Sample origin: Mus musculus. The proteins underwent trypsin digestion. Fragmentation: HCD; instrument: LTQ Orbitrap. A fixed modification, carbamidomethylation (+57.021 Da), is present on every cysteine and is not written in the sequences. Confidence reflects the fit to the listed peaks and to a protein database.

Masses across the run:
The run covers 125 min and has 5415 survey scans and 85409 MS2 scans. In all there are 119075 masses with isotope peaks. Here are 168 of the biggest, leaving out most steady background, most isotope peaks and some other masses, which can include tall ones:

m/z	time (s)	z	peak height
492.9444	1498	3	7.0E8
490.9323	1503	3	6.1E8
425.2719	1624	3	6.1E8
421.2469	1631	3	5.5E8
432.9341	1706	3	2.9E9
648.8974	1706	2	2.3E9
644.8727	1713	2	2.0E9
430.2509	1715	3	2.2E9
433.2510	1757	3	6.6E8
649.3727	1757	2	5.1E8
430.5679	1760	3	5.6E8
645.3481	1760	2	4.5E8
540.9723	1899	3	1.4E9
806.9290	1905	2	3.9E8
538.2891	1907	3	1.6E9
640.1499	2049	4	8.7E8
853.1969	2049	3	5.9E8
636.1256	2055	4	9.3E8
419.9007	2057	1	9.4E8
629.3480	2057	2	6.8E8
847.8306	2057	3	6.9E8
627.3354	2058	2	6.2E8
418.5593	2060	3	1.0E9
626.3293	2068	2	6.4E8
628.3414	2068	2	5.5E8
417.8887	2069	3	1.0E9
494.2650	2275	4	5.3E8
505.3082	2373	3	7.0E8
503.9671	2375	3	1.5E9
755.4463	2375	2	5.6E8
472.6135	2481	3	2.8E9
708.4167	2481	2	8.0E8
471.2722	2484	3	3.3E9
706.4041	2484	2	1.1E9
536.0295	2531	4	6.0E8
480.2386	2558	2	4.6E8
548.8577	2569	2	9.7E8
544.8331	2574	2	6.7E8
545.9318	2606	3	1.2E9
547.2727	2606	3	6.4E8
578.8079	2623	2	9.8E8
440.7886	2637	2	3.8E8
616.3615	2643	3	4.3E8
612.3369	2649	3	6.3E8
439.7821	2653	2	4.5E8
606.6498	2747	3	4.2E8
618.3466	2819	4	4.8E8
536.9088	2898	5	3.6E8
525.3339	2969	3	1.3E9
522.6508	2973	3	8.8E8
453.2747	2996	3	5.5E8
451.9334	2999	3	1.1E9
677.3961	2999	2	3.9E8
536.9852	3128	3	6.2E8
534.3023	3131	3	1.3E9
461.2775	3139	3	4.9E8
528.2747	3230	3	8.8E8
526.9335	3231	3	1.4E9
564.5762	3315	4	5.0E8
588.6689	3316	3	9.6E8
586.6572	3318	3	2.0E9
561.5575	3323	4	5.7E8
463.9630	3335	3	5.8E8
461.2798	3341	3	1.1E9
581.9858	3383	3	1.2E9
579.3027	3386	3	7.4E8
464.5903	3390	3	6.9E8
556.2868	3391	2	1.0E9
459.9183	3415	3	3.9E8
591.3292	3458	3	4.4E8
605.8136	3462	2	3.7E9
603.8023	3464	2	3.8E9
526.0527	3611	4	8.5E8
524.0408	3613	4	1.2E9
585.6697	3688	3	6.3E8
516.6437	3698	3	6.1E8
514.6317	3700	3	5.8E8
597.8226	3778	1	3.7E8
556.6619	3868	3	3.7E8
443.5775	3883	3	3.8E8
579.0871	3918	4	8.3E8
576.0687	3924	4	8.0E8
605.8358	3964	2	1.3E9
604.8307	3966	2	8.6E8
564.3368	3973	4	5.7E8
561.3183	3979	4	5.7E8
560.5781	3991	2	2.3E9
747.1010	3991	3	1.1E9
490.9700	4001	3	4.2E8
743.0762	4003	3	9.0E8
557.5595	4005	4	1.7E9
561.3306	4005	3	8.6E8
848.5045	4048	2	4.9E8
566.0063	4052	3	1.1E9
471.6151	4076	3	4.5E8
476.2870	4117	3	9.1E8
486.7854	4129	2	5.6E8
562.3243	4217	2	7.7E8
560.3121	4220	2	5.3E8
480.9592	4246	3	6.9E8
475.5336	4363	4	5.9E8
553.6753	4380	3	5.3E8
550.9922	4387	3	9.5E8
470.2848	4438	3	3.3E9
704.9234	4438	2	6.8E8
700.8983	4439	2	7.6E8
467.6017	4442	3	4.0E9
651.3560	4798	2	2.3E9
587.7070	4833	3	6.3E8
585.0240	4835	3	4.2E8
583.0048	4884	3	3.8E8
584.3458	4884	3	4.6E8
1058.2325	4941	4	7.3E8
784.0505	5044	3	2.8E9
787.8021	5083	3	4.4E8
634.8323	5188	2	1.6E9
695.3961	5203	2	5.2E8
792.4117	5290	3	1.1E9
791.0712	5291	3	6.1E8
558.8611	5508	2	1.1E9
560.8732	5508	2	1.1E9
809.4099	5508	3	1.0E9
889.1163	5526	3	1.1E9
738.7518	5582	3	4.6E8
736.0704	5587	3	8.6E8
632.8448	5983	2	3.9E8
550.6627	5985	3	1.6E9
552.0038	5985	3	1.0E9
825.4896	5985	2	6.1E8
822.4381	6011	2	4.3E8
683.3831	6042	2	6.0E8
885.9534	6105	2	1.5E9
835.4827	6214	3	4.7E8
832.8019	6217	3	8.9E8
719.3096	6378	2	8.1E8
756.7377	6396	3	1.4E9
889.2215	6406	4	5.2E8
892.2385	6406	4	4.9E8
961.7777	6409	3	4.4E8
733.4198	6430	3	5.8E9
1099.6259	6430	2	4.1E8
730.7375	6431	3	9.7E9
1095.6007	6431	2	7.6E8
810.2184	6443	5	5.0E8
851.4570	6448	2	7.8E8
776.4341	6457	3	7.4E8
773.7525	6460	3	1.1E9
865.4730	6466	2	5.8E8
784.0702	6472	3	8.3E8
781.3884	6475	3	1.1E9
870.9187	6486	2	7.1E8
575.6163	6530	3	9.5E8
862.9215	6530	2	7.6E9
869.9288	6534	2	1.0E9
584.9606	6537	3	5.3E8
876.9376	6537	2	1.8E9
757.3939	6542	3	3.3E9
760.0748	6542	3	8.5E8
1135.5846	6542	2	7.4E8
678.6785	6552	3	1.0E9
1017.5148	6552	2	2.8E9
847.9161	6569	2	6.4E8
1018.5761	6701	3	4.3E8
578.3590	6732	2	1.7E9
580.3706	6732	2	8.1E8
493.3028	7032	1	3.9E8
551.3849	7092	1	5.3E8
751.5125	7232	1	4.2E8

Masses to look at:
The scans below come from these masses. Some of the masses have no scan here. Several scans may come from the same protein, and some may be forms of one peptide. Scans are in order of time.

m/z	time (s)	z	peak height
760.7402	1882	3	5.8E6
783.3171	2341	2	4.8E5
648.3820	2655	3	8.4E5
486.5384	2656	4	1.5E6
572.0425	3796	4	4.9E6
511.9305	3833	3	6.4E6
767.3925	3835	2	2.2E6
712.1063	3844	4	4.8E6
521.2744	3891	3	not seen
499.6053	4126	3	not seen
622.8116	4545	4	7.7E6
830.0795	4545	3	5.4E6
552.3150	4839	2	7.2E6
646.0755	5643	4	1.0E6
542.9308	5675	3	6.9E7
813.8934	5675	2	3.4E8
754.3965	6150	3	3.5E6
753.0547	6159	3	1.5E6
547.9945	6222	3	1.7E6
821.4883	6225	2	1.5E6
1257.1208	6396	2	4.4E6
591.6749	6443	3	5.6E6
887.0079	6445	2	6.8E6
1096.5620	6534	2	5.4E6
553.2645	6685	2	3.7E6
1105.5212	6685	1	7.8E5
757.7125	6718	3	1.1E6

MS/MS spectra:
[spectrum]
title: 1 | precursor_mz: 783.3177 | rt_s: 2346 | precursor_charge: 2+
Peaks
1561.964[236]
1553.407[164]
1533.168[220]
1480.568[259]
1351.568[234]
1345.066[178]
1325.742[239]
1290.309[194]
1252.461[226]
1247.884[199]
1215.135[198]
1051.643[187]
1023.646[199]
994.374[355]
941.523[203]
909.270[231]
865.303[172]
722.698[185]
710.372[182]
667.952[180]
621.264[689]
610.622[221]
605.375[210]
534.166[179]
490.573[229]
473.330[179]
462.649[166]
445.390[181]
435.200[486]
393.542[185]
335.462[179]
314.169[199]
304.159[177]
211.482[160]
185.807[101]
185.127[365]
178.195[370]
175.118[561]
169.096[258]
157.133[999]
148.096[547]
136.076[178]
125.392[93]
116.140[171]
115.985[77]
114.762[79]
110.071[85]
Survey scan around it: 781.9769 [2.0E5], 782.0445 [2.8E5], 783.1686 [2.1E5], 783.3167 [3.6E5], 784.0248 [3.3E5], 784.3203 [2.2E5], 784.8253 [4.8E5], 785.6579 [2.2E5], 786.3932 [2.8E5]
Candidate: [Dimethyl]-GVEEEEEDGEMRE [0.90]
From: Small nuclear ribonucleoprotein F (Snrpf, P62307)
Fragment assignments: 304.159 y2+; 435.200 y3+; 621.264 y5+; 994.374 y8+; 1252.461 y10+; 1480.568 y12+; 185.127 b2+; 314.169 b3+; 157.133 a2+

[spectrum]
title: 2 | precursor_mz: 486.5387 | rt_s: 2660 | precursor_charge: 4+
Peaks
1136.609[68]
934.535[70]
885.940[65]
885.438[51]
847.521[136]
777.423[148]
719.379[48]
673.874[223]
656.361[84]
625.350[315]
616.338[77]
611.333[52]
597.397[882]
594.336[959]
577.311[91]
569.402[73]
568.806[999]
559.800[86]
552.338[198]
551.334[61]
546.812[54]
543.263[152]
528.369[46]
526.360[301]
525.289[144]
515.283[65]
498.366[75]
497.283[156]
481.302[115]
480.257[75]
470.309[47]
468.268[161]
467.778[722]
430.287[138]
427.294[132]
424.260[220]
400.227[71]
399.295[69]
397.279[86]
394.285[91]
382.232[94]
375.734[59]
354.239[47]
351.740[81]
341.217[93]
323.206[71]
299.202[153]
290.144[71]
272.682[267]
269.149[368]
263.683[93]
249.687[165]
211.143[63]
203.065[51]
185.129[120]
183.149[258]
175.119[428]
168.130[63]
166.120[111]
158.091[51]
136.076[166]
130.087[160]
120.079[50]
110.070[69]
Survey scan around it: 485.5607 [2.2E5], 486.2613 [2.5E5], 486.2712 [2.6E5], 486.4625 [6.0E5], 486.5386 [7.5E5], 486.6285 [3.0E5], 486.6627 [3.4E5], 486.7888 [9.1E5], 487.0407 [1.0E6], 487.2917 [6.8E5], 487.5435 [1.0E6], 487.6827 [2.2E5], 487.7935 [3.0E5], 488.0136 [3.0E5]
Candidate: [Dimethyl]-EK[Dimethyl]IVAPISDSPK[Dimethyl]PPPQR [0.90]
From: 6-phosphogluconolactonase (Pgls, Q9CQ60)
Fragment assignments: 175.119 y1+; 400.227 y3+; 497.283 y4+; 594.336 y5+; 375.734 y6++; 847.521 y7+; 424.260 y7++; 934.535 y8+; 467.778 y8++; 525.289 y9++; 1136.609 y10+; 568.806 y10++; 625.350 y11++; 673.874 y12++; 427.294 b3+; 526.360 b4+; 263.683 b4++; 597.397 b5+; 299.202 b5++; 158.091 y1-NH3+; 480.257 y4-NH3+; 577.311 y5-NH3+; 559.800 y10-H2O++; 616.338 y11-H2O++; 130.087 a1+; 399.295 a3+; 498.366 a4+; 569.402 a5+; 183.149 int. PI-CO; 203.065 int. SD; 211.143 int. PI; 323.206 int. SPK[Dimethyl]-H2O; 341.217 int. SPK[Dimethyl]

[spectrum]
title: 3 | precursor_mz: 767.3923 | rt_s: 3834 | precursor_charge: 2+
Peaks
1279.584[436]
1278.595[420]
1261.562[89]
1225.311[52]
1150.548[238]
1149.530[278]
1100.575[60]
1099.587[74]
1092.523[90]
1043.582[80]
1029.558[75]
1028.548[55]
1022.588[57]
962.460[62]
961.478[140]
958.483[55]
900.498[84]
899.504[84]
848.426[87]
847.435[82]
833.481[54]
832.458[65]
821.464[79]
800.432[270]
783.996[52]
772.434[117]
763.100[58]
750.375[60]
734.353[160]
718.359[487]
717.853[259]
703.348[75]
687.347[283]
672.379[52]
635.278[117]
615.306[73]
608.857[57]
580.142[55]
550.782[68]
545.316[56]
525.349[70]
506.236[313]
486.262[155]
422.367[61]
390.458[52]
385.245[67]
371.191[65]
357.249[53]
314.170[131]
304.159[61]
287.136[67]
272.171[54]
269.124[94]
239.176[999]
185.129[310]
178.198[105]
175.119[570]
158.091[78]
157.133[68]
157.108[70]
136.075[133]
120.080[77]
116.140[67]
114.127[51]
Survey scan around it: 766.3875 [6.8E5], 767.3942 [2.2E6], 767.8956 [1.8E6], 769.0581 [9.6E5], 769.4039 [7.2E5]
Candidate: VK[Dimethyl]EGMNIVEAMER [0.90]
From: Peptidyl-prolyl cis-trans isomerase A (Ppia, P17742)
Fragment assignments: 175.119 y1+; 304.159 y2+; 506.236 y4+; 635.278 y5+; 734.353 y6+; 847.435 y7+; 961.478 y8+; 1092.523 y9+; 1149.530 y10+; 1278.595 y11+; 717.853 y12++; 385.245 b3+; 687.347 b6+; 800.432 b7+; 899.504 b8+; 1028.548 b9+; 1099.587 b10+; 157.108 y1-H2O+; 158.091 y1-NH3+; 287.136 y2-NH3+; 1261.562 y11-NH3+; 239.176 b2-NH3+; 357.249 a3+; 772.434 a7+

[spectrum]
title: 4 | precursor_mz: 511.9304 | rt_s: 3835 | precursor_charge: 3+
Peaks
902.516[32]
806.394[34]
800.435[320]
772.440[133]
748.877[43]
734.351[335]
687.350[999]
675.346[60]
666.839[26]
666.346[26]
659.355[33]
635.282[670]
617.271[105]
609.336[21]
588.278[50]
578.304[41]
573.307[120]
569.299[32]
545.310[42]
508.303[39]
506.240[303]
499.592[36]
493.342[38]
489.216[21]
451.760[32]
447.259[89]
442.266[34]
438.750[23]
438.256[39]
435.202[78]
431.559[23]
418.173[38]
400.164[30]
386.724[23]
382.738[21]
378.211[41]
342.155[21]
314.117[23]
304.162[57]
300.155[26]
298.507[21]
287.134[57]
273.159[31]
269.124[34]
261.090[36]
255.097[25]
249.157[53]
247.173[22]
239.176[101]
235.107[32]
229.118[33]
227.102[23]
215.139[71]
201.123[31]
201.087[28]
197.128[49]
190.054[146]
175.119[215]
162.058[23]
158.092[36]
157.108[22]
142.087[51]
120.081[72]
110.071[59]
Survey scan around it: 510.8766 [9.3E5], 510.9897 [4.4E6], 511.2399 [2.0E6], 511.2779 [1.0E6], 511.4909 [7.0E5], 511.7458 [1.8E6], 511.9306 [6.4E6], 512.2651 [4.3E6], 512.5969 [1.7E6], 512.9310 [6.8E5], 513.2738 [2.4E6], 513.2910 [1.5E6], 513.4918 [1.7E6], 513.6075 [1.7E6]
Same neutral mass as scan 3, in a different charge state and at about the same time. The peaks in common include scan 3's b6+, b7+, y1+, y2+, y4+, y5+ and y6+.
Candidate: VK[Dimethyl]EGMNIVEAMER [0.85] / something else [0.15]
From: Peptidyl-prolyl cis-trans isomerase A (Ppia, P17742)
Fragment assignments: 175.119 y1+; 304.162 y2+; 435.202 y3+; 506.240 y4+; 635.282 y5+; 734.351 y6+; 442.266 b4+; 573.307 b5+; 687.350 b6+; 800.435 b7+; 157.108 y1-H2O+; 158.092 y1-NH3+; 287.134 y2-NH3+; 418.173 y3-NH3+; 489.216 y4-NH3+; 617.271 y5-H2O+; 239.176 b2-NH3+; 545.310 a5+; 659.355 a6+; 772.440 a7+; 201.087 int. EA; 201.123 int. VE-CO; 229.118 int. VE; 261.090 int. ME; 300.155 int. VEA

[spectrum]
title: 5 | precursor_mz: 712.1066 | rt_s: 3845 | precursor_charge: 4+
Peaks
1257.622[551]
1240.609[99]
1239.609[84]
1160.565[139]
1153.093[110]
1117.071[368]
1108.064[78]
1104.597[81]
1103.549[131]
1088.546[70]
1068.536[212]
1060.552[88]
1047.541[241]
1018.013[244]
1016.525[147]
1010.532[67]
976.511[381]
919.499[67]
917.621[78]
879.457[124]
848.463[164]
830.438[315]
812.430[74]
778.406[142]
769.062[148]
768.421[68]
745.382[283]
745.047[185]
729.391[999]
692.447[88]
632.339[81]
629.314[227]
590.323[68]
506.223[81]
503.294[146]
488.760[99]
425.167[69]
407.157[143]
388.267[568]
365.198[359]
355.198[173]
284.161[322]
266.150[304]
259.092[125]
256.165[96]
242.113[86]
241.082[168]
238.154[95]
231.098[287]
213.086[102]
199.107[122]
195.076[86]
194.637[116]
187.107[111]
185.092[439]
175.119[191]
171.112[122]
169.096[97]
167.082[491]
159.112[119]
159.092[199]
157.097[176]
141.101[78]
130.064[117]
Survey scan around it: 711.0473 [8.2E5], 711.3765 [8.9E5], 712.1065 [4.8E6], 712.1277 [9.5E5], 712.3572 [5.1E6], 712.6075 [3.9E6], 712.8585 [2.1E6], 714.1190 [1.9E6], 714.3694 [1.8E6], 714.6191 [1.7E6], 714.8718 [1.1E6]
Candidate: EEPSVAPTSTGK[Dimethyl]TFQPGSWTPEDGK[Dimethyl]R [0.80] / something else [0.20]
From: NADH dehydrogenase [ubiquinone] 1 alpha subcomplex assembly factor 2 (Ndufaf2, Q59J78), if the peptide is right
Fragment assignments: 175.119 y1+; 388.267 y3+; 194.637 y3++; 503.294 y4+; 632.339 y5+; 729.391 y6+; 365.198 y6++; 830.438 y7+; 1016.525 y8+; 1103.549 y9+; 1160.565 y10+; 1257.622 y11+; 629.314 y11++; 1018.013 y18++; 1068.536 y19++; 1117.071 y20++; 745.047 y20+++; 259.092 b2+; 812.430 y7-H2O+; 1239.609 y11-H2O+; 1240.609 y11-NH3+; 1108.064 y20-H2O++; 241.082 b2-H2O+; 425.167 b4-H2O+; 231.098 a2+; 141.101 int. AP-CO; 157.097 int. PS-CO; 159.112 int. SV-CO; 167.082 int. PS-H2O; 169.096 int. AP; 171.112 int. VA; 185.092 int. PS; 187.107 int. SV; 199.107 int. PT; 242.113 int. PGS; 266.150 int. PSV-H2O; 284.161 int. PSV; 355.198 int. PSVA; 159.092 imm W; 745.382 y20+++ isotope

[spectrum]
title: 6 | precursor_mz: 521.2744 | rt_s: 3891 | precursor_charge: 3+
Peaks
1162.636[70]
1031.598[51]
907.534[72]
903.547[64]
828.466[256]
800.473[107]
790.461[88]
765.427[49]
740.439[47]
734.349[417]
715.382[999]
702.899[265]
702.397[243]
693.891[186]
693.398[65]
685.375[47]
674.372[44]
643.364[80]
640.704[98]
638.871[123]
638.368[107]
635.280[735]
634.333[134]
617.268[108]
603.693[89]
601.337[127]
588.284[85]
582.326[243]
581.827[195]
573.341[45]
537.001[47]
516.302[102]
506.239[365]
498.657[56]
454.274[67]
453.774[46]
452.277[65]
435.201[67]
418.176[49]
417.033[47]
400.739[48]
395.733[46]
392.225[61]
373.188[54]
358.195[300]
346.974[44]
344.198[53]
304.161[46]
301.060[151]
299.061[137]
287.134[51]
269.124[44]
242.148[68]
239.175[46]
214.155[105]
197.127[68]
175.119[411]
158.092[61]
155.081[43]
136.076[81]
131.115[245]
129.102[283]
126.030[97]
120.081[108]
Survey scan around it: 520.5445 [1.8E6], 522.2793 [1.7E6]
Relative to scan 3, the neutral mass is about 28.03 Da heavier. The peaks in common include that scan's y1+, y2+, y4+, y5+ and y6+. Shifted by that mass: scan 3's b6+ to 715.382, b7+ to 828.466.
Candidate: [Dimethyl]-VK[Dimethyl]EGMNIVEAMER [0.90]
From: Peptidyl-prolyl cis-trans isomerase A (Ppia, P17742)
Fragment assignments: 175.119 y1+; 304.161 y2+; 435.201 y3+; 506.239 y4+; 635.280 y5+; 734.349 y6+; 601.337 b5+; 715.382 b6+; 358.195 b6++; 828.466 b7+; 158.092 y1-NH3+; 287.134 y2-NH3+; 418.176 y3-NH3+; 617.268 y5-H2O+; 573.341 a5+; 800.473 a7+

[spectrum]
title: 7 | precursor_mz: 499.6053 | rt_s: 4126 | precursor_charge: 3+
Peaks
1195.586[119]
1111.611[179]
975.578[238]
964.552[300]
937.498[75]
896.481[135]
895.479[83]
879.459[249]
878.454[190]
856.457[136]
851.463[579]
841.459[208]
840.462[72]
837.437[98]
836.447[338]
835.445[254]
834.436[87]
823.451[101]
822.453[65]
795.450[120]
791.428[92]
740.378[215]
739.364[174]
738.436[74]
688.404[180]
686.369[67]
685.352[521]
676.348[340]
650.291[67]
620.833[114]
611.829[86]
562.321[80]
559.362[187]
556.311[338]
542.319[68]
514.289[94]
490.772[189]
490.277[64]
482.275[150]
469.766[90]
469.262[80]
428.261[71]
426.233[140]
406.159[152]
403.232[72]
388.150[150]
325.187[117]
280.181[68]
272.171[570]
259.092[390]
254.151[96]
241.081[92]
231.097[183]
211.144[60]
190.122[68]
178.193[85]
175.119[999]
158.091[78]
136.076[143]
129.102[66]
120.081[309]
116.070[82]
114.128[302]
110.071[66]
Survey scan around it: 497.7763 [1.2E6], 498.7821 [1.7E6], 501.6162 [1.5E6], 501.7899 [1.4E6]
Candidate: [Dimethyl]-VEEFLYEK[Dimethyl]LDR [0.90]
From: Endophilin-B2 (Sh3glb2, Q8R3V5)
Fragment assignments: 175.119 y1+; 403.232 y3+; 559.362 y4+; 280.181 y4++; 688.404 y5+; 851.463 y6+; 426.233 y6++; 964.552 y7+; 1111.611 y8+; 556.311 y8++; 620.833 y9++; 685.352 y10++; 158.091 y1-NH3+; 542.319 y4-NH3+; 834.436 y6-NH3+; 611.829 y9-H2O++; 676.348 y10-H2O++; 231.097 int. EE-CO; 241.081 int. EE-H2O; 259.092 int. EE; 388.150 int. EEF-H2O; 406.159 int. EEF; 514.289 int. EK[Dimethyl]LD; 562.321 int. LYEK[Dimethyl]; 120.081 imm F; 136.076 imm Y

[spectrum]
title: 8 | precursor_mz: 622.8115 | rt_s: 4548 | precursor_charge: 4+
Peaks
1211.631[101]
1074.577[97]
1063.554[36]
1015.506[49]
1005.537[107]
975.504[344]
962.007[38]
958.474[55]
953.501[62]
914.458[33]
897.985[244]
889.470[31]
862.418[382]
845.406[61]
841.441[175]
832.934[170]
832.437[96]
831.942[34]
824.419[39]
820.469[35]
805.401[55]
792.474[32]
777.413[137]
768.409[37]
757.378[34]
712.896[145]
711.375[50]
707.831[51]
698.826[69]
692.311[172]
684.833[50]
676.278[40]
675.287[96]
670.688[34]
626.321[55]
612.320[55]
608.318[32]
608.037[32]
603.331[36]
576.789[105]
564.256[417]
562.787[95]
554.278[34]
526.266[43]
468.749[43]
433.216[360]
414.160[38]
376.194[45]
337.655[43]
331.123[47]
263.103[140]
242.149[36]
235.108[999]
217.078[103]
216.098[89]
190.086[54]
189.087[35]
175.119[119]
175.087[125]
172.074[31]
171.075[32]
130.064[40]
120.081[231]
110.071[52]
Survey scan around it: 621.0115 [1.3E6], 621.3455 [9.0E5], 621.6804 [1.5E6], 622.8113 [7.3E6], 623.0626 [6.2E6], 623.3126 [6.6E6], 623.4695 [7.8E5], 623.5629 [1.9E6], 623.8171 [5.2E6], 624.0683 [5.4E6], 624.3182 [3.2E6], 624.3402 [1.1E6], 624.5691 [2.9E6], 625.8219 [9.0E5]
Candidate: DFTDSQLQEGK[Dimethyl]HVIGLQMGSNR [0.85] / something else [0.15]
From: Transgelin (Tagln, P37804)
Fragment assignments: 175.119 y1+; 376.194 y3+; 433.216 y4+; 564.256 y5+; 692.311 y6+; 805.401 y7+; 862.418 y8+; 975.504 y9+; 1074.577 y10+; 1211.631 y11+; 712.896 y13++; 777.413 y14++; 841.441 y15++; 897.985 y16++; 962.007 y17++; 1005.537 y18++; 670.688 y18+++; 263.103 b2+; 707.831 b12++; 757.378 b13++; 675.287 y6-NH3+; 337.655 y6-H2O++; 845.406 y8-NH3+; 958.474 y9-NH3+; 768.409 y14-H2O++; 832.437 y15-H2O++; 832.934 y15-NH3++; 889.470 y16-NH3++; 953.501 y17-NH3++; 698.826 b12-H2O++; 235.108 a2+; 216.098 int. SQ; 242.149 int. QL; 331.123 int. DSQ; 110.071 imm H; 120.081 imm F

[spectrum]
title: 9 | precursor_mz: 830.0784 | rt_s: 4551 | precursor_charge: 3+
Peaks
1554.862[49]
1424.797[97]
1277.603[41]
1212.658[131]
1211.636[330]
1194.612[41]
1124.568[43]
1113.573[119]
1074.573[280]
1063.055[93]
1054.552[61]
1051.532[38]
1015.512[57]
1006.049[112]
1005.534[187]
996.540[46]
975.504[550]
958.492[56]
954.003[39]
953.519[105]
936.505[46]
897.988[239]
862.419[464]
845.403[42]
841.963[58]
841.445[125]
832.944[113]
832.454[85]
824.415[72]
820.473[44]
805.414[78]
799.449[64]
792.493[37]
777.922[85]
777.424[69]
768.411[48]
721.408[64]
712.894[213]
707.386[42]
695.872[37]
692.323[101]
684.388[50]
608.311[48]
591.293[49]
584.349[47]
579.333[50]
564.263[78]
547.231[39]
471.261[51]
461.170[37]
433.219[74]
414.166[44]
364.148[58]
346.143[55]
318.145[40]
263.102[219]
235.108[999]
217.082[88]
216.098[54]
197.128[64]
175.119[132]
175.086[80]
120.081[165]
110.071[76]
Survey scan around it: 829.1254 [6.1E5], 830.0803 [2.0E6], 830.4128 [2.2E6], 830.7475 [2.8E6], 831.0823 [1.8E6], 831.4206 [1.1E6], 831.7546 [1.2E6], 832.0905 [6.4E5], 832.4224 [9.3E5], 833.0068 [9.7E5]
Same neutral mass as scan 8, in a different charge state and at about the same time. Shared peaks include that scan's y9+, y10+, y11+, y13++, y14++, y15++, y16++ and y18++.
Candidate: DFTDSQLQEGK[Dimethyl]HVIGLQMGSNR [0.90]
From: Transgelin (Tagln, P37804)
Fragment assignments: 175.119 y1+; 433.219 y4+; 564.263 y5+; 692.323 y6+; 805.414 y7+; 862.419 y8+; 975.504 y9+; 1074.573 y10+; 1211.636 y11+; 684.388 y12++; 1424.797 y13+; 712.894 y13++; 777.424 y14++; 841.445 y15++; 897.988 y16++; 1005.534 y18++; 1063.055 y19++; 1113.573 y20++; 263.102 b2+; 364.148 b3+; 1277.603 b11+; 547.231 y5-NH3+; 845.403 y8-NH3+; 958.492 y9-NH3+; 1194.612 y11-NH3+; 768.411 y14-H2O++; 832.454 y15-H2O++; 832.944 y15-NH3++; 953.519 y17-NH3++; 996.540 y18-H2O++; 1054.552 y19-NH3++; 346.143 b3-H2O+; 461.170 b4-H2O+; 954.003 b17-H2O++; 235.108 a2+; 824.415 precursor-NH3+++; 216.098 int. SQ; 217.082 int. TD; 110.071 imm H; 120.081 imm F; 777.922 y14++ isotope

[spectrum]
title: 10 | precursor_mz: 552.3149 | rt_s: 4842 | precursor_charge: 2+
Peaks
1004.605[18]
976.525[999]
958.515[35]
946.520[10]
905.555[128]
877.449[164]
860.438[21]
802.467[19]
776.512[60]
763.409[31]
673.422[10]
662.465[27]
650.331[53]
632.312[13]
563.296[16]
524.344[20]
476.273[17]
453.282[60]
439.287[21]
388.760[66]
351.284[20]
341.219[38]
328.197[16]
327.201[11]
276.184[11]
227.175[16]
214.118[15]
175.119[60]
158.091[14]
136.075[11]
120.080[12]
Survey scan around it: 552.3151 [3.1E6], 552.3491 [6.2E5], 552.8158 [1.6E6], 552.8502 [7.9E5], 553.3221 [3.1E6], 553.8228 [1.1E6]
Candidate: [Dimethyl]-VVNISSMLGR [0.90]
From: D-beta-hydroxybutyrate dehydrogenase, mitochondrial (Bdh1, Q80XN0)
Fragment assignments: 175.119 y1+; 563.296 y5+; 650.331 y6+; 763.409 y7+; 877.449 y8+; 976.525 y9+; 227.175 b2+; 341.219 b3+; 158.091 y1-NH3+; 328.197 y3-NH3+; 632.312 y6-H2O+; 860.438 y8-NH3+; 958.515 y9-H2O+; 214.118 int. VN; 327.201 int. VNI

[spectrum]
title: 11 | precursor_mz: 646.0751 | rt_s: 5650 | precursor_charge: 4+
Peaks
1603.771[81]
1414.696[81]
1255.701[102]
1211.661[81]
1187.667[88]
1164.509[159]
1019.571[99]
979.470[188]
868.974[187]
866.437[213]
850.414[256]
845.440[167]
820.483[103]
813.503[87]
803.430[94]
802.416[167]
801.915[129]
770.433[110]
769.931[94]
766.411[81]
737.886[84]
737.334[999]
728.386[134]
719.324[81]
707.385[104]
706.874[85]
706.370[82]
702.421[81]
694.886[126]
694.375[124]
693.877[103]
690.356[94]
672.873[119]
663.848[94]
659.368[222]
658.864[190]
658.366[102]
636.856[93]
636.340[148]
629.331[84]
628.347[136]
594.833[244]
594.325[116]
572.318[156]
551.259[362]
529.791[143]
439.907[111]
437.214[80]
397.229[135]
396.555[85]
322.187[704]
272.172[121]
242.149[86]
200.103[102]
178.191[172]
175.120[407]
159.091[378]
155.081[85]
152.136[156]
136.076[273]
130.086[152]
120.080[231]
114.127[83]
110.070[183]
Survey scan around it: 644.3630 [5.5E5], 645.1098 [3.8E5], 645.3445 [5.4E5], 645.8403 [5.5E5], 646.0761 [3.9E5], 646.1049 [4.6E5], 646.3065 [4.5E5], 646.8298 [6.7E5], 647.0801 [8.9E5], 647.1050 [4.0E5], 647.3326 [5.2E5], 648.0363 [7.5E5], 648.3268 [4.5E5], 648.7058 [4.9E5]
Candidate: [Dimethyl]-TTSEEK[Dimethyl]K[Dimethyl]ALDQASEEIWNDFR [0.90]
From: Methionine aminopeptidase 2 (Metap2, O08663)
Fragment assignments: 175.120 y1+; 322.187 y2+; 437.214 y3+; 551.259 y4+; 737.334 y5+; 850.414 y6+; 979.470 y7+; 130.086 b1+; 1187.667 b10+; 594.325 b10++; 396.555 b10+++; 658.366 b11++; 693.877 b12++; 801.915 b14++; 866.437 b15++; 719.324 y5-H2O+; 728.386 b13-H2O++; 200.103 int. QA; 120.080 imm F; 159.091 imm W; 694.375 b12++ isotope; 802.416 b14++ isotope

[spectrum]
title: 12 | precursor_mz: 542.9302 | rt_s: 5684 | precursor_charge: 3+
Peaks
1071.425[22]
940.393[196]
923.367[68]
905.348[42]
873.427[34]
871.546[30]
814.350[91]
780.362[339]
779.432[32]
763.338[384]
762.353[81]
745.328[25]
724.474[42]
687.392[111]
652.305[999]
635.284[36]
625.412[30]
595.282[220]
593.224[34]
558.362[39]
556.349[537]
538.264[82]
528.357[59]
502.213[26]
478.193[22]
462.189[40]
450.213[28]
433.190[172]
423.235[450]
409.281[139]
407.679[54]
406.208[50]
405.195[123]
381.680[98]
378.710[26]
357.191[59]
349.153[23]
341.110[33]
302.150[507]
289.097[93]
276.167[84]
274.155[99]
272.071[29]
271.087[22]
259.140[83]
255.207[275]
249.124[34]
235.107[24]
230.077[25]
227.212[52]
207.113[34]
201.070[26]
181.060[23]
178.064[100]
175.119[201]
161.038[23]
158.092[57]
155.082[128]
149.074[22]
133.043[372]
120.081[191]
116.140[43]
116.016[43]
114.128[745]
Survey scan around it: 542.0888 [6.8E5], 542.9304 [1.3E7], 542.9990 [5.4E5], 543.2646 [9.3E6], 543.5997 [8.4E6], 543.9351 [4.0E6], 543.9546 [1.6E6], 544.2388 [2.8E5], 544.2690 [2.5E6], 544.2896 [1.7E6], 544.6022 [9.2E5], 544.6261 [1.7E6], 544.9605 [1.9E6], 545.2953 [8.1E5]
Candidate: [Dimethyl]-IIPGFMCQGGDFTR [0.90]
From: Peptidyl-prolyl cis-trans isomerase A (Ppia, P17742)
Fragment assignments: 175.119 y1+; 276.167 y2+; 423.235 y3+; 538.264 y4+; 595.282 y5+; 652.305 y6+; 780.362 y7+; 940.393 y8+; 1071.425 y9+; 255.207 b2+; 409.281 b4+; 556.349 b5+; 687.392 b6+; 158.092 y1-NH3+; 259.140 y2-NH3+; 406.208 y3-NH3+; 635.284 y6-NH3+; 762.353 y7-H2O+; 763.338 y7-NH3+; 381.680 y7-H2O++; 923.367 y8-NH3+; 462.189 y8-NH3++; 114.128 a1+; 227.212 a2+; 528.357 a5+; 155.082 int. PG; 230.077 int. GGD; 249.124 int. FT; 289.097 int. CQ; 302.150 int. PGF; 433.190 int. PGFM; 593.224 int. PGFMC; 120.081 imm F; 133.043 imm C(cam)

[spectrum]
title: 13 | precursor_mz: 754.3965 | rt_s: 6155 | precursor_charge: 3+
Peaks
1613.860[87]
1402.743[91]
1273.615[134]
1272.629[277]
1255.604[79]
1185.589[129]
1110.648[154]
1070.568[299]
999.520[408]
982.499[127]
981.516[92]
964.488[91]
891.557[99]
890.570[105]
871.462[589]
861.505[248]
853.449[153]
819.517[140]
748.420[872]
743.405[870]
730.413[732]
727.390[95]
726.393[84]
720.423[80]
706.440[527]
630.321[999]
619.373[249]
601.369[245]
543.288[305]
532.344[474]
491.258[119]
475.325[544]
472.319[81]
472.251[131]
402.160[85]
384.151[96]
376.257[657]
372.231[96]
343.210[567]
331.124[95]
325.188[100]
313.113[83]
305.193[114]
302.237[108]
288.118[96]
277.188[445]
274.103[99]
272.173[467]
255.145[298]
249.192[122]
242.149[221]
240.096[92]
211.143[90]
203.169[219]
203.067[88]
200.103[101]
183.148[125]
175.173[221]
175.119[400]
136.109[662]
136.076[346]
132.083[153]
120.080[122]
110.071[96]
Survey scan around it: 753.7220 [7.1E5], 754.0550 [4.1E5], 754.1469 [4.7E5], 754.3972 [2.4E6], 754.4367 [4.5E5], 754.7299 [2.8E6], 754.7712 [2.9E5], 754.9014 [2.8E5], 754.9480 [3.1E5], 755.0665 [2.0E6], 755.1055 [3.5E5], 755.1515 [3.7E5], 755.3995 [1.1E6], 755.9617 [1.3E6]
Candidate: [Dimethyl:2H(4)]-MLVVGSELQSDAQQLSAEAPR [0.90]
From: Thymidylate synthase (Tyms, P07607)
Fragment assignments: 175.119 y1+; 272.173 y2+; 343.210 y3+; 472.251 y4+; 543.288 y5+; 630.321 y6+; 743.405 y7+; 871.462 y8+; 999.520 y9+; 1070.568 y10+; 1185.589 y11+; 1272.629 y12+; 277.188 b2+; 376.257 b3+; 475.325 b4+; 532.344 b5+; 619.373 b6+; 748.420 b7+; 861.505 b8+; 255.145 y2-NH3+; 853.449 y8-H2O+; 981.516 y9-H2O+; 982.499 y9-NH3+; 491.258 y9-H2O++; 1255.604 y12-NH3+; 601.369 b6-H2O+; 730.413 b7-H2O+; 1613.860 b15-H2O+; 136.109 a1+; 249.192 a2+; 720.423 a7+; 200.103 int. AQ; 203.067 int. SD; 242.149 int. LQ; 274.103 int. GSE; 288.118 int. SAE; 313.113 int. QSD-H2O; 331.124 int. QSD; 402.160 int. QSDA

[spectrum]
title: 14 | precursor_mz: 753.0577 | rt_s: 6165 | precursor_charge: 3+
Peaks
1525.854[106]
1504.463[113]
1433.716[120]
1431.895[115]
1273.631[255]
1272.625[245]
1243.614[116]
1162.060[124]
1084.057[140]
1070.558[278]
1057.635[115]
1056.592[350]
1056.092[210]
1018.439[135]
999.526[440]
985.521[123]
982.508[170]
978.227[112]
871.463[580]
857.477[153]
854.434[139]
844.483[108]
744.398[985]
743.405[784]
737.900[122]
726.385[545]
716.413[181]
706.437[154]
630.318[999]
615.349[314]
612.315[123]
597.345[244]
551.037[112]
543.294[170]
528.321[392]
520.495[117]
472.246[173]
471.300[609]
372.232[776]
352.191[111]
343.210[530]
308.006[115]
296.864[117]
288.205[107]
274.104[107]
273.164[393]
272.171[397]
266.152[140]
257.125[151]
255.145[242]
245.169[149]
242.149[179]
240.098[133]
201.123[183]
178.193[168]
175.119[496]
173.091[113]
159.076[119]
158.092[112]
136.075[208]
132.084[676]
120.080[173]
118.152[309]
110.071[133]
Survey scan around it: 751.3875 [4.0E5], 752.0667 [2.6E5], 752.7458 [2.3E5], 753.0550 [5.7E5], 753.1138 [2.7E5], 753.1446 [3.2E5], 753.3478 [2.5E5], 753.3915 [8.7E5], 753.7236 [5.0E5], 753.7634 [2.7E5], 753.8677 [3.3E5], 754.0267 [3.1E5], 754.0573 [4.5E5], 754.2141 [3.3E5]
Against scan 13, the neutral mass is about 4.02 Da lighter. Recurring here: scan 13's y4+, y5+, y6+, y7+, y8+, y9+, y10+ and y12+. Moved by the same mass: scan 13's b2+ to 273.164, b3+ to 372.232, b4+ to 471.300, b5+ to 528.321, b6+ to 615.349.
Candidate: [Dimethyl]-MLVVGSELQSDAQQLSAEAPR [0.90]
From: Thymidylate synthase (Tyms, P07607)
Fragment assignments: 175.119 y1+; 272.171 y2+; 343.210 y3+; 472.246 y4+; 543.294 y5+; 630.318 y6+; 743.405 y7+; 871.463 y8+; 999.526 y9+; 1070.558 y10+; 1272.625 y12+; 273.164 b2+; 372.232 b3+; 471.300 b4+; 528.321 b5+; 615.349 b6+; 744.398 b7+; 857.477 b8+; 985.521 b9+; 158.092 y1-NH3+; 255.145 y2-NH3+; 612.315 y6-H2O+; 854.434 y8-NH3+; 982.508 y9-NH3+; 597.345 b6-H2O+; 726.385 b7-H2O+; 132.084 a1+; 245.169 a2+; 159.076 int. SA; 201.123 int. LS; 242.149 int. LQ; 257.125 int. QQ; 274.104 int. GSE; 1273.631 y12+ isotope

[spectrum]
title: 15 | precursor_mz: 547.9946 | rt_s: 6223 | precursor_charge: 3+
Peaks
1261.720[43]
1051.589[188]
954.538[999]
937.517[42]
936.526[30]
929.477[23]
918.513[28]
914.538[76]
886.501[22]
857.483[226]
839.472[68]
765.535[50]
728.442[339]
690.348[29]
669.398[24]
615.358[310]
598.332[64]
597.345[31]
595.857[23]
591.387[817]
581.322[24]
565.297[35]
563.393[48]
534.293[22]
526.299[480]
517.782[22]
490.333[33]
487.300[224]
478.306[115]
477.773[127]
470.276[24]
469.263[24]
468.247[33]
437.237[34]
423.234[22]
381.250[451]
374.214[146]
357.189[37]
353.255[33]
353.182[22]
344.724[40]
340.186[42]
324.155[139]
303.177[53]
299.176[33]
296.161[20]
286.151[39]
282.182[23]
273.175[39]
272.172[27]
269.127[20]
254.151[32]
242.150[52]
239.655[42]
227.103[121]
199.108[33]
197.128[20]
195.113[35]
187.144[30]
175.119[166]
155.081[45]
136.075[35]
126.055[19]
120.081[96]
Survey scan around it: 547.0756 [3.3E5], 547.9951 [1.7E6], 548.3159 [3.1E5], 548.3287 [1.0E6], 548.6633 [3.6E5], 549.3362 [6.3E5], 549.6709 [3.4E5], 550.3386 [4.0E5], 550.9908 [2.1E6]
Candidate: [Dimethyl]-VPGVPLPPEIQLAQR [0.90]
From: Ribosomal RNA processing protein 1 homolog A (Rrp1, P56183)
Fragment assignments: 175.119 y1+; 303.177 y2+; 374.214 y3+; 487.300 y4+; 615.358 y5+; 728.442 y6+; 857.483 y7+; 954.538 y8+; 477.773 y8++; 1051.589 y9+; 526.299 y9++; 1261.720 y11+; 282.182 b3+; 381.250 b4+; 478.306 b5+; 591.387 b6+; 914.538 b9+; 286.151 y2-NH3+; 357.189 y3-NH3+; 470.276 y4-NH3+; 598.332 y5-NH3+; 839.472 y7-H2O+; 936.526 y8-H2O+; 937.517 y8-NH3+; 469.263 y8-NH3++; 517.782 y9-NH3++; 353.255 a4+; 563.393 a6+; 155.081 int. PG; 195.113 int. PP; 197.128 int. VP; 199.108 int. PE-CO; 227.103 int. PE; 242.150 int. IQ; 254.151 int. PGV; 324.155 int. PPE; 340.186 int. PEI; 437.237 int. LPPE; 468.247 int. PEIQ; 534.293 int. PLPPE; 565.297 int. PPEIQ

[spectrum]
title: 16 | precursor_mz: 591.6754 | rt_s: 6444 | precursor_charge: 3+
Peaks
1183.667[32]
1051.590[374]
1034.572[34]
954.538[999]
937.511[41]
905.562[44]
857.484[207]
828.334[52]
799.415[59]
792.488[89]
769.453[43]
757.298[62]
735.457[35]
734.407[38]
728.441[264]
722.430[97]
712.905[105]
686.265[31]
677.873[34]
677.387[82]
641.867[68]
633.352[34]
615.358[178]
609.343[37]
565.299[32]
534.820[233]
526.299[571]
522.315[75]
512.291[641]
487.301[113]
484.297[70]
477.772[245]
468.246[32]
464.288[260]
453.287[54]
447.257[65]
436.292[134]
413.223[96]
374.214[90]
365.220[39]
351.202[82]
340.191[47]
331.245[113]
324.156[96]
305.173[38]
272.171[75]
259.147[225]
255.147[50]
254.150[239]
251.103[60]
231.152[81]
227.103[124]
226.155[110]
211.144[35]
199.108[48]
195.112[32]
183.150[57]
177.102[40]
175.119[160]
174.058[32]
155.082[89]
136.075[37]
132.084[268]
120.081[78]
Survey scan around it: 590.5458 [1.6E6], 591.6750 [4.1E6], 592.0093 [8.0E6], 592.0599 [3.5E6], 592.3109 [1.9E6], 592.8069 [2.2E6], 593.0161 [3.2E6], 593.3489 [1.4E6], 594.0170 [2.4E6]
Relative to scan 15, this peptide measures about 131.04 Da heavier. Shared peaks include that scan's y4+, y5+, y6+, y7+, y8+, y8++, y9+ and y9++. Moved by the same mass: scan 15's b3+ to 413.223 (b4+ here), b4+ to 512.291 (b5+ here), b5+ to 609.343 (b6+ here), b6+ to 722.430 (b7+ here).
Candidate: [Dimethyl]-MVPGVPLPPEIQLAQR [0.90]
From: Ribosomal RNA processing protein 1 homolog A (Rrp1, P56183)
Fragment assignments: 175.119 y1+; 374.214 y3+; 487.301 y4+; 615.358 y5+; 728.441 y6+; 857.484 y7+; 954.538 y8+; 477.772 y8++; 1051.590 y9+; 526.299 y9++; 259.147 b2+; 413.223 b4+; 512.291 b5+; 609.343 b6+; 722.430 b7+; 937.511 y8-NH3+; 1034.572 y9-NH3+; 132.084 a1+; 231.152 a2+; 484.297 a5+; 155.082 int. PG; 183.150 int. PL-CO; 195.112 int. PP; 199.108 int. PE-CO; 211.144 int. PL; 227.103 int. PE; 254.150 int. VPG; 324.156 int. PPE; 351.202 int. PGVP; 464.288 int. PGVPL; 468.246 int. PEIQ; 565.299 int. PPEIQ

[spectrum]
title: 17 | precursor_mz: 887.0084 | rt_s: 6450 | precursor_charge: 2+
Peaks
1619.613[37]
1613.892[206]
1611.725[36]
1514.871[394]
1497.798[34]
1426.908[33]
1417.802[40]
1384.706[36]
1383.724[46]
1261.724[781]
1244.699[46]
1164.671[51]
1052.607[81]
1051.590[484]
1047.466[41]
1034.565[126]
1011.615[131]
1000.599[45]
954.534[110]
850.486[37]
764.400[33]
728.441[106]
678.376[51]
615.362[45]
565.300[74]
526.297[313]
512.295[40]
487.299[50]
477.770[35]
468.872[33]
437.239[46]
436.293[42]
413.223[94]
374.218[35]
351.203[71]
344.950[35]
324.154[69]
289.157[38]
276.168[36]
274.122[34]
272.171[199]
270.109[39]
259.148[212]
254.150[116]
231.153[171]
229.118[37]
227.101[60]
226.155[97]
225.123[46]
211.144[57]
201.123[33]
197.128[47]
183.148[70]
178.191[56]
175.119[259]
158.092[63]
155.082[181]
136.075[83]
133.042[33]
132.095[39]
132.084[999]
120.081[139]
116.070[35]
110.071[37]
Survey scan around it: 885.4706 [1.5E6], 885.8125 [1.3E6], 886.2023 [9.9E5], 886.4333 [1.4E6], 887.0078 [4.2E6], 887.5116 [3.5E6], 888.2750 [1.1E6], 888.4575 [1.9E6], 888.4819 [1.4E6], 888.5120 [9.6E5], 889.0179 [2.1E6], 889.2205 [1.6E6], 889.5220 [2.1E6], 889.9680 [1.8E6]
The same neutral mass as scan 16, at another charge and at about the same time. Recurring here: that scan's y3+, y4+, y5+, y6+, y8+, y8++, y9+ and y9++.
Candidate: [Dimethyl]-MVPGVPLPPEIQLAQR [0.90]
From: Ribosomal RNA processing protein 1 homolog A (Rrp1, P56183)
Fragment assignments: 175.119 y1+; 374.218 y3+; 487.299 y4+; 615.362 y5+; 728.441 y6+; 954.534 y8+; 477.770 y8++; 1051.590 y9+; 526.297 y9++; 1164.671 y10+; 1261.724 y11+; 1417.802 y13+; 1514.871 y14+; 259.148 b2+; 413.223 b4+; 512.295 b5+; 158.092 y1-NH3+; 1034.565 y9-NH3+; 1244.699 y11-NH3+; 132.084 a1+; 231.153 a2+; 155.082 int. PG; 183.148 int. PL-CO; 197.128 int. VP; 211.144 int. PL; 227.101 int. PE; 254.150 int. VPG; 324.154 int. PPE; 351.203 int. PGVP; 437.239 int. LPPE; 565.300 int. PPEIQ

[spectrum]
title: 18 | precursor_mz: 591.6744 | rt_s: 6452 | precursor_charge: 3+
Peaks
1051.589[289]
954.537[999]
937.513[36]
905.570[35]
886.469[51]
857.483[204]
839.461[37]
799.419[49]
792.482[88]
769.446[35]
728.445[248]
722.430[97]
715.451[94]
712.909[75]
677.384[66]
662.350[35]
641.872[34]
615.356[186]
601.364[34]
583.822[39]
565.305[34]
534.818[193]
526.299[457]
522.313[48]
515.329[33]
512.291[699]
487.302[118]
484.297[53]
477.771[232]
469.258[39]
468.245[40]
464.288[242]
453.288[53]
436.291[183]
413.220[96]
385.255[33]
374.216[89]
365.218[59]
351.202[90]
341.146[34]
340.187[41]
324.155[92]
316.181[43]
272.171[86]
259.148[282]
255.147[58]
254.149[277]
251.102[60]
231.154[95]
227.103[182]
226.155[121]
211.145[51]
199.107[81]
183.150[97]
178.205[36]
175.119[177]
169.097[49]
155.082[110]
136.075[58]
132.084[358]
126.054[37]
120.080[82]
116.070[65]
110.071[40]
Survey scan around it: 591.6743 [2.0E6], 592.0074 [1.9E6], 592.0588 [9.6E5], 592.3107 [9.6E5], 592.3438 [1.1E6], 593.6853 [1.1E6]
Same neutral mass as scan 17, at another charge and at about the same time. The peaks in common include scan 17's y3+, y4+, y5+, y6+, y8+, y8++, y9+ and y9++.
Candidate: [Dimethyl]-MVPGVPLPPEIQLAQR [0.90]
From: Ribosomal RNA processing protein 1 homolog A (Rrp1, P56183)
Fragment assignments: 175.119 y1+; 374.216 y3+; 487.302 y4+; 615.356 y5+; 728.445 y6+; 857.483 y7+; 954.537 y8+; 477.771 y8++; 1051.589 y9+; 526.299 y9++; 259.148 b2+; 413.220 b4+; 512.291 b5+; 722.430 b7+; 937.513 y8-NH3+; 469.258 y8-NH3++; 132.084 a1+; 231.154 a2+; 484.297 a5+; 155.082 int. PG; 183.150 int. PL-CO; 199.107 int. PE-CO; 211.145 int. PL; 227.103 int. PE; 254.149 int. VPG; 324.155 int. PPE; 340.187 int. PEI; 351.202 int. PGVP; 464.288 int. PGVPL; 468.245 int. PEIQ

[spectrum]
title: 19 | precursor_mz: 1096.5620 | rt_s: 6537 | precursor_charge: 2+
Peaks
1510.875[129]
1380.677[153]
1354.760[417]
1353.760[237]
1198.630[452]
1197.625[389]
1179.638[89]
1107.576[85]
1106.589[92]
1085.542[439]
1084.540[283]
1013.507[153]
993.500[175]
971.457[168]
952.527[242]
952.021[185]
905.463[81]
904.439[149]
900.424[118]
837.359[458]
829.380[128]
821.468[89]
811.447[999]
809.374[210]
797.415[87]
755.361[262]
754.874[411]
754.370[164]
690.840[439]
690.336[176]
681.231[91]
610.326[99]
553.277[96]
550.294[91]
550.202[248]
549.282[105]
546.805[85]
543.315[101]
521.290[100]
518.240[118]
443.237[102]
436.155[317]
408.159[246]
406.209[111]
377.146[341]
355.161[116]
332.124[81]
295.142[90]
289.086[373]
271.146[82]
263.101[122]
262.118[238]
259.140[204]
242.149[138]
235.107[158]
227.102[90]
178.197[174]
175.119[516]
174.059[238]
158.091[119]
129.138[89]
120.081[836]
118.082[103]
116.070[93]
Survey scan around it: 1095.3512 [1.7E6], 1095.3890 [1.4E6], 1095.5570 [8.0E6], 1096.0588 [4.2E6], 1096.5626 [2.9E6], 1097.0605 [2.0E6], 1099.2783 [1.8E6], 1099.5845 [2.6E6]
Candidate: [Dimethyl]-M[Oxidation]DFNMK[Dimethyl]K[Dimethyl]LASDAGIFFTR [0.25] / [Dimethyl]-MDFNM[Oxidation]K[Dimethyl]K[Dimethyl]LASDAGIFFTR [0.15] / something else [0.60]
Too few site-determining ions to place the modification firmly.
From: Endophilin-B2 (Sh3glb2, Q8R3V5), if the peptide is right
Fragment assignments for the leading candidate: 175.119 y1+; 811.447 y7+; 1013.507 y9+; 1084.540 y10+; 1197.625 y11+; 1353.760 y12+; 1179.638 b9+; 158.091 y1-NH3+; 259.140 y2-NH3+; 406.209 y3-NH3+; 553.277 y4-NH3+; 227.102 b2-CH4SO+; 242.149 int. AGI; 377.146 int. DFN; 549.282 int. FNMK[Dimethyl]; 120.081 imm F; 1198.630 y11+ isotope

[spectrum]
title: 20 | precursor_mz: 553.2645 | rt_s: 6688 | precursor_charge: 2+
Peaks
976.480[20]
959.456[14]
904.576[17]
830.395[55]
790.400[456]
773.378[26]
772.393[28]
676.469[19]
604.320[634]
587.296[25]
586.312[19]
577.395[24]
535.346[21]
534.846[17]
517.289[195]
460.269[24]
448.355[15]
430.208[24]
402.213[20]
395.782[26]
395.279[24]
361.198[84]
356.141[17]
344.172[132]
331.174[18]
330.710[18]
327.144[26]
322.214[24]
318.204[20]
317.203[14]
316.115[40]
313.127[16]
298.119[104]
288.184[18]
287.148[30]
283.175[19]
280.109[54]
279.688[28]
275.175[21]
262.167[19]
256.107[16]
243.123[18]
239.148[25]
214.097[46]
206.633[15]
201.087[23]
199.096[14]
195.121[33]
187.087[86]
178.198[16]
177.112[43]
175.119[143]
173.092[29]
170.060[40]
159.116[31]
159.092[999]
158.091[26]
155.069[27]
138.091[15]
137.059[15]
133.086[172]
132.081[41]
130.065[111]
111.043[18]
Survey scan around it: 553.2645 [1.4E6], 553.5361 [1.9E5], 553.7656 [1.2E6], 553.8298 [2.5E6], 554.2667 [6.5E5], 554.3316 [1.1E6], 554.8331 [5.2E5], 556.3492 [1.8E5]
Candidate: [Acetyl]-SWWSGVWR [0.99]
From: NADH dehydrogenase [ubiquinone] 1 alpha subcomplex assembly factor 2 (Ndufaf2, Q59J78)
Fragment assignments: 175.119 y1+; 361.198 y2+; 460.269 y3+; 517.289 y4+; 604.320 y5+; 790.400 y6+; 976.480 y7+; 158.091 y1-NH3+; 344.172 y2-NH3+; 586.312 y5-H2O+; 587.296 y5-NH3+; 772.393 y6-H2O+; 773.378 y6-NH3+; 959.456 y7-NH3+; 298.119 b2-H2O+; 430.208 int. WSGV; 159.092 imm W

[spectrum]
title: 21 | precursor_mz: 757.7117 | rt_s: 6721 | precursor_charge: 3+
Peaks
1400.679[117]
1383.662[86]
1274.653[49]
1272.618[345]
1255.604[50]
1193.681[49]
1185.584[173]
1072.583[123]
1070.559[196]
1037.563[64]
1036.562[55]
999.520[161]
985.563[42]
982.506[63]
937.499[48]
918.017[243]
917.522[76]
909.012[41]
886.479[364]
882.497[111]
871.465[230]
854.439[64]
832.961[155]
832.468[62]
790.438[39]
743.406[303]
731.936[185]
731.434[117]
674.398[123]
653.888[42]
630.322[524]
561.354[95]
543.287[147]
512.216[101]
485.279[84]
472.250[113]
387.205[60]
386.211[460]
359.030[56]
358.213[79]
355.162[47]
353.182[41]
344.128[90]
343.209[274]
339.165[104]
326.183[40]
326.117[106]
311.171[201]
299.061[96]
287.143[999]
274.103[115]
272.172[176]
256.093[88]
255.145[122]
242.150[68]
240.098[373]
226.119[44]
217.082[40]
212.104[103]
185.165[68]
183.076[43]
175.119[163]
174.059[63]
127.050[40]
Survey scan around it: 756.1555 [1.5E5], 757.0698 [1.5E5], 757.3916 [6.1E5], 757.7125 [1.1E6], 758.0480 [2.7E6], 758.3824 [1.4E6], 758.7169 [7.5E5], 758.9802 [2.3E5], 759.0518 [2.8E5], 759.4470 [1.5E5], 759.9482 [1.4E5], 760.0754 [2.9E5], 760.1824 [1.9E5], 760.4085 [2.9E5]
Against scan 13, this peptide measures about 9.95 Da heavier. Recurring here: scan 13's y2+, y3+, y4+, y5+, y6+, y7+, y10+ and y11+. Shifted by that mass: that scan's b3+ to 386.211, b4+ to 485.279, b8+ to 871.465.
Candidate: [Acetyl]-MLVVGSELQSDAQQLSAEAPR [0.99]
From: Thymidylate synthase (Tyms, P07607)
Fragment assignments: 175.119 y1+; 272.172 y2+; 343.209 y3+; 472.250 y4+; 543.287 y5+; 630.322 y6+; 743.406 y7+; 1070.559 y10+; 1185.584 y11+; 174.059 b1+; 287.143 b2+; 386.211 b3+; 485.279 b4+; 871.465 b8+; 999.520 b9+; 1272.618 b12+; 1400.679 b13+; 255.145 y2-NH3+; 326.183 y3-NH3+; 854.439 y8-NH3+; 358.213 a3+; 217.082 int. SE; 242.150 int. LQ; 256.093 int. GSE-H2O; 274.103 int. GSE

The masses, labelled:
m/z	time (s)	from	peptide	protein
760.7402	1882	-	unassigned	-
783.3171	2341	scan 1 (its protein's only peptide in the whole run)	[Dimethyl]-GVEEEEEDGEMRE	Snrpf (rests on one peptide)
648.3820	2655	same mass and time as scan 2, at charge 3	[Dimethyl]-EK[Dimethyl]IVAPISDSPK[Dimethyl]PPPQR	Pgls
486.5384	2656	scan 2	[Dimethyl]-EK[Dimethyl]IVAPISDSPK[Dimethyl]PPPQR	Pgls
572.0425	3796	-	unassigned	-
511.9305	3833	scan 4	VK[Dimethyl]EGMNIVEAMER	Ppia
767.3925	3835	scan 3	VK[Dimethyl]EGMNIVEAMER	Ppia
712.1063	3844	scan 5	EEPSVAPTSTGK[Dimethyl]TFQPGSWTPEDGK[Dimethyl]R (uncertain)	Ndufaf2, if the peptide is right
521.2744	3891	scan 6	[Dimethyl]-VK[Dimethyl]EGMNIVEAMER	Ppia
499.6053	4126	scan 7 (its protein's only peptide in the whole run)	[Dimethyl]-VEEFLYEK[Dimethyl]LDR	Sh3glb2 (rests on one peptide)
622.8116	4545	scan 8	DFTDSQLQEGK[Dimethyl]HVIGLQMGSNR	Tagln
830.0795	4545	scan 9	DFTDSQLQEGK[Dimethyl]HVIGLQMGSNR	Tagln
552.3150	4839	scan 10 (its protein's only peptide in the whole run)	[Dimethyl]-VVNISSMLGR	Bdh1 (rests on one peptide)
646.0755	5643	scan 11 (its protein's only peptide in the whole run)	[Dimethyl]-TTSEEK[Dimethyl]K[Dimethyl]ALDQASEEIWNDFR	Metap2 (rests on one peptide)
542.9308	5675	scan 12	[Dimethyl]-IIPGFMCQGGDFTR	Ppia
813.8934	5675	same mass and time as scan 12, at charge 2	[Dimethyl]-IIPGFMCQGGDFTR	Ppia
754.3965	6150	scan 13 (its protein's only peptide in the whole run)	[Dimethyl:2H(4)]-MLVVGSELQSDAQQLSAEAPR	Tyms (rests on one peptide)
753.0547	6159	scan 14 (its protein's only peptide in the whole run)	[Dimethyl]-MLVVGSELQSDAQQLSAEAPR	Tyms (rests on one peptide)
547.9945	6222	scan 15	[Dimethyl]-VPGVPLPPEIQLAQR	Rrp1
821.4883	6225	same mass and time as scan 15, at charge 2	[Dimethyl]-VPGVPLPPEIQLAQR	Rrp1
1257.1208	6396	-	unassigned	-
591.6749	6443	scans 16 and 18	[Dimethyl]-MVPGVPLPPEIQLAQR	Rrp1
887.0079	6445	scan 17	[Dimethyl]-MVPGVPLPPEIQLAQR	Rrp1
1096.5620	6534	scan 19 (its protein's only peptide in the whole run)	[Dimethyl]-M[Oxidation]DFNMK[Dimethyl]K[Dimethyl]LASDAGIFFTR (only a guess)	Sh3glb2, if the peptide is right (rests on one peptide)
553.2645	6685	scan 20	[Acetyl]-SWWSGVWR	Ndufaf2
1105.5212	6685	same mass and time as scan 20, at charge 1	[Acetyl]-SWWSGVWR	Ndufaf2
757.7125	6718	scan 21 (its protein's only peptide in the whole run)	[Acetyl]-MLVVGSELQSDAQQLSAEAPR	Tyms (rests on one peptide)

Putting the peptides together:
- Scans 3, 4, 6 and 12: 2 peptides of Peptidyl-prolyl cis-trans isomerase A (Ppia, P17742). These scans cover residues 56-69 and 132-144 of its 164 residues.
- Scans 15, 16, 17 and 18: 2 peptides of Ribosomal RNA processing protein 1 homolog A (Rrp1, P56183). These scans cover residues 1-16 of its 494 residues.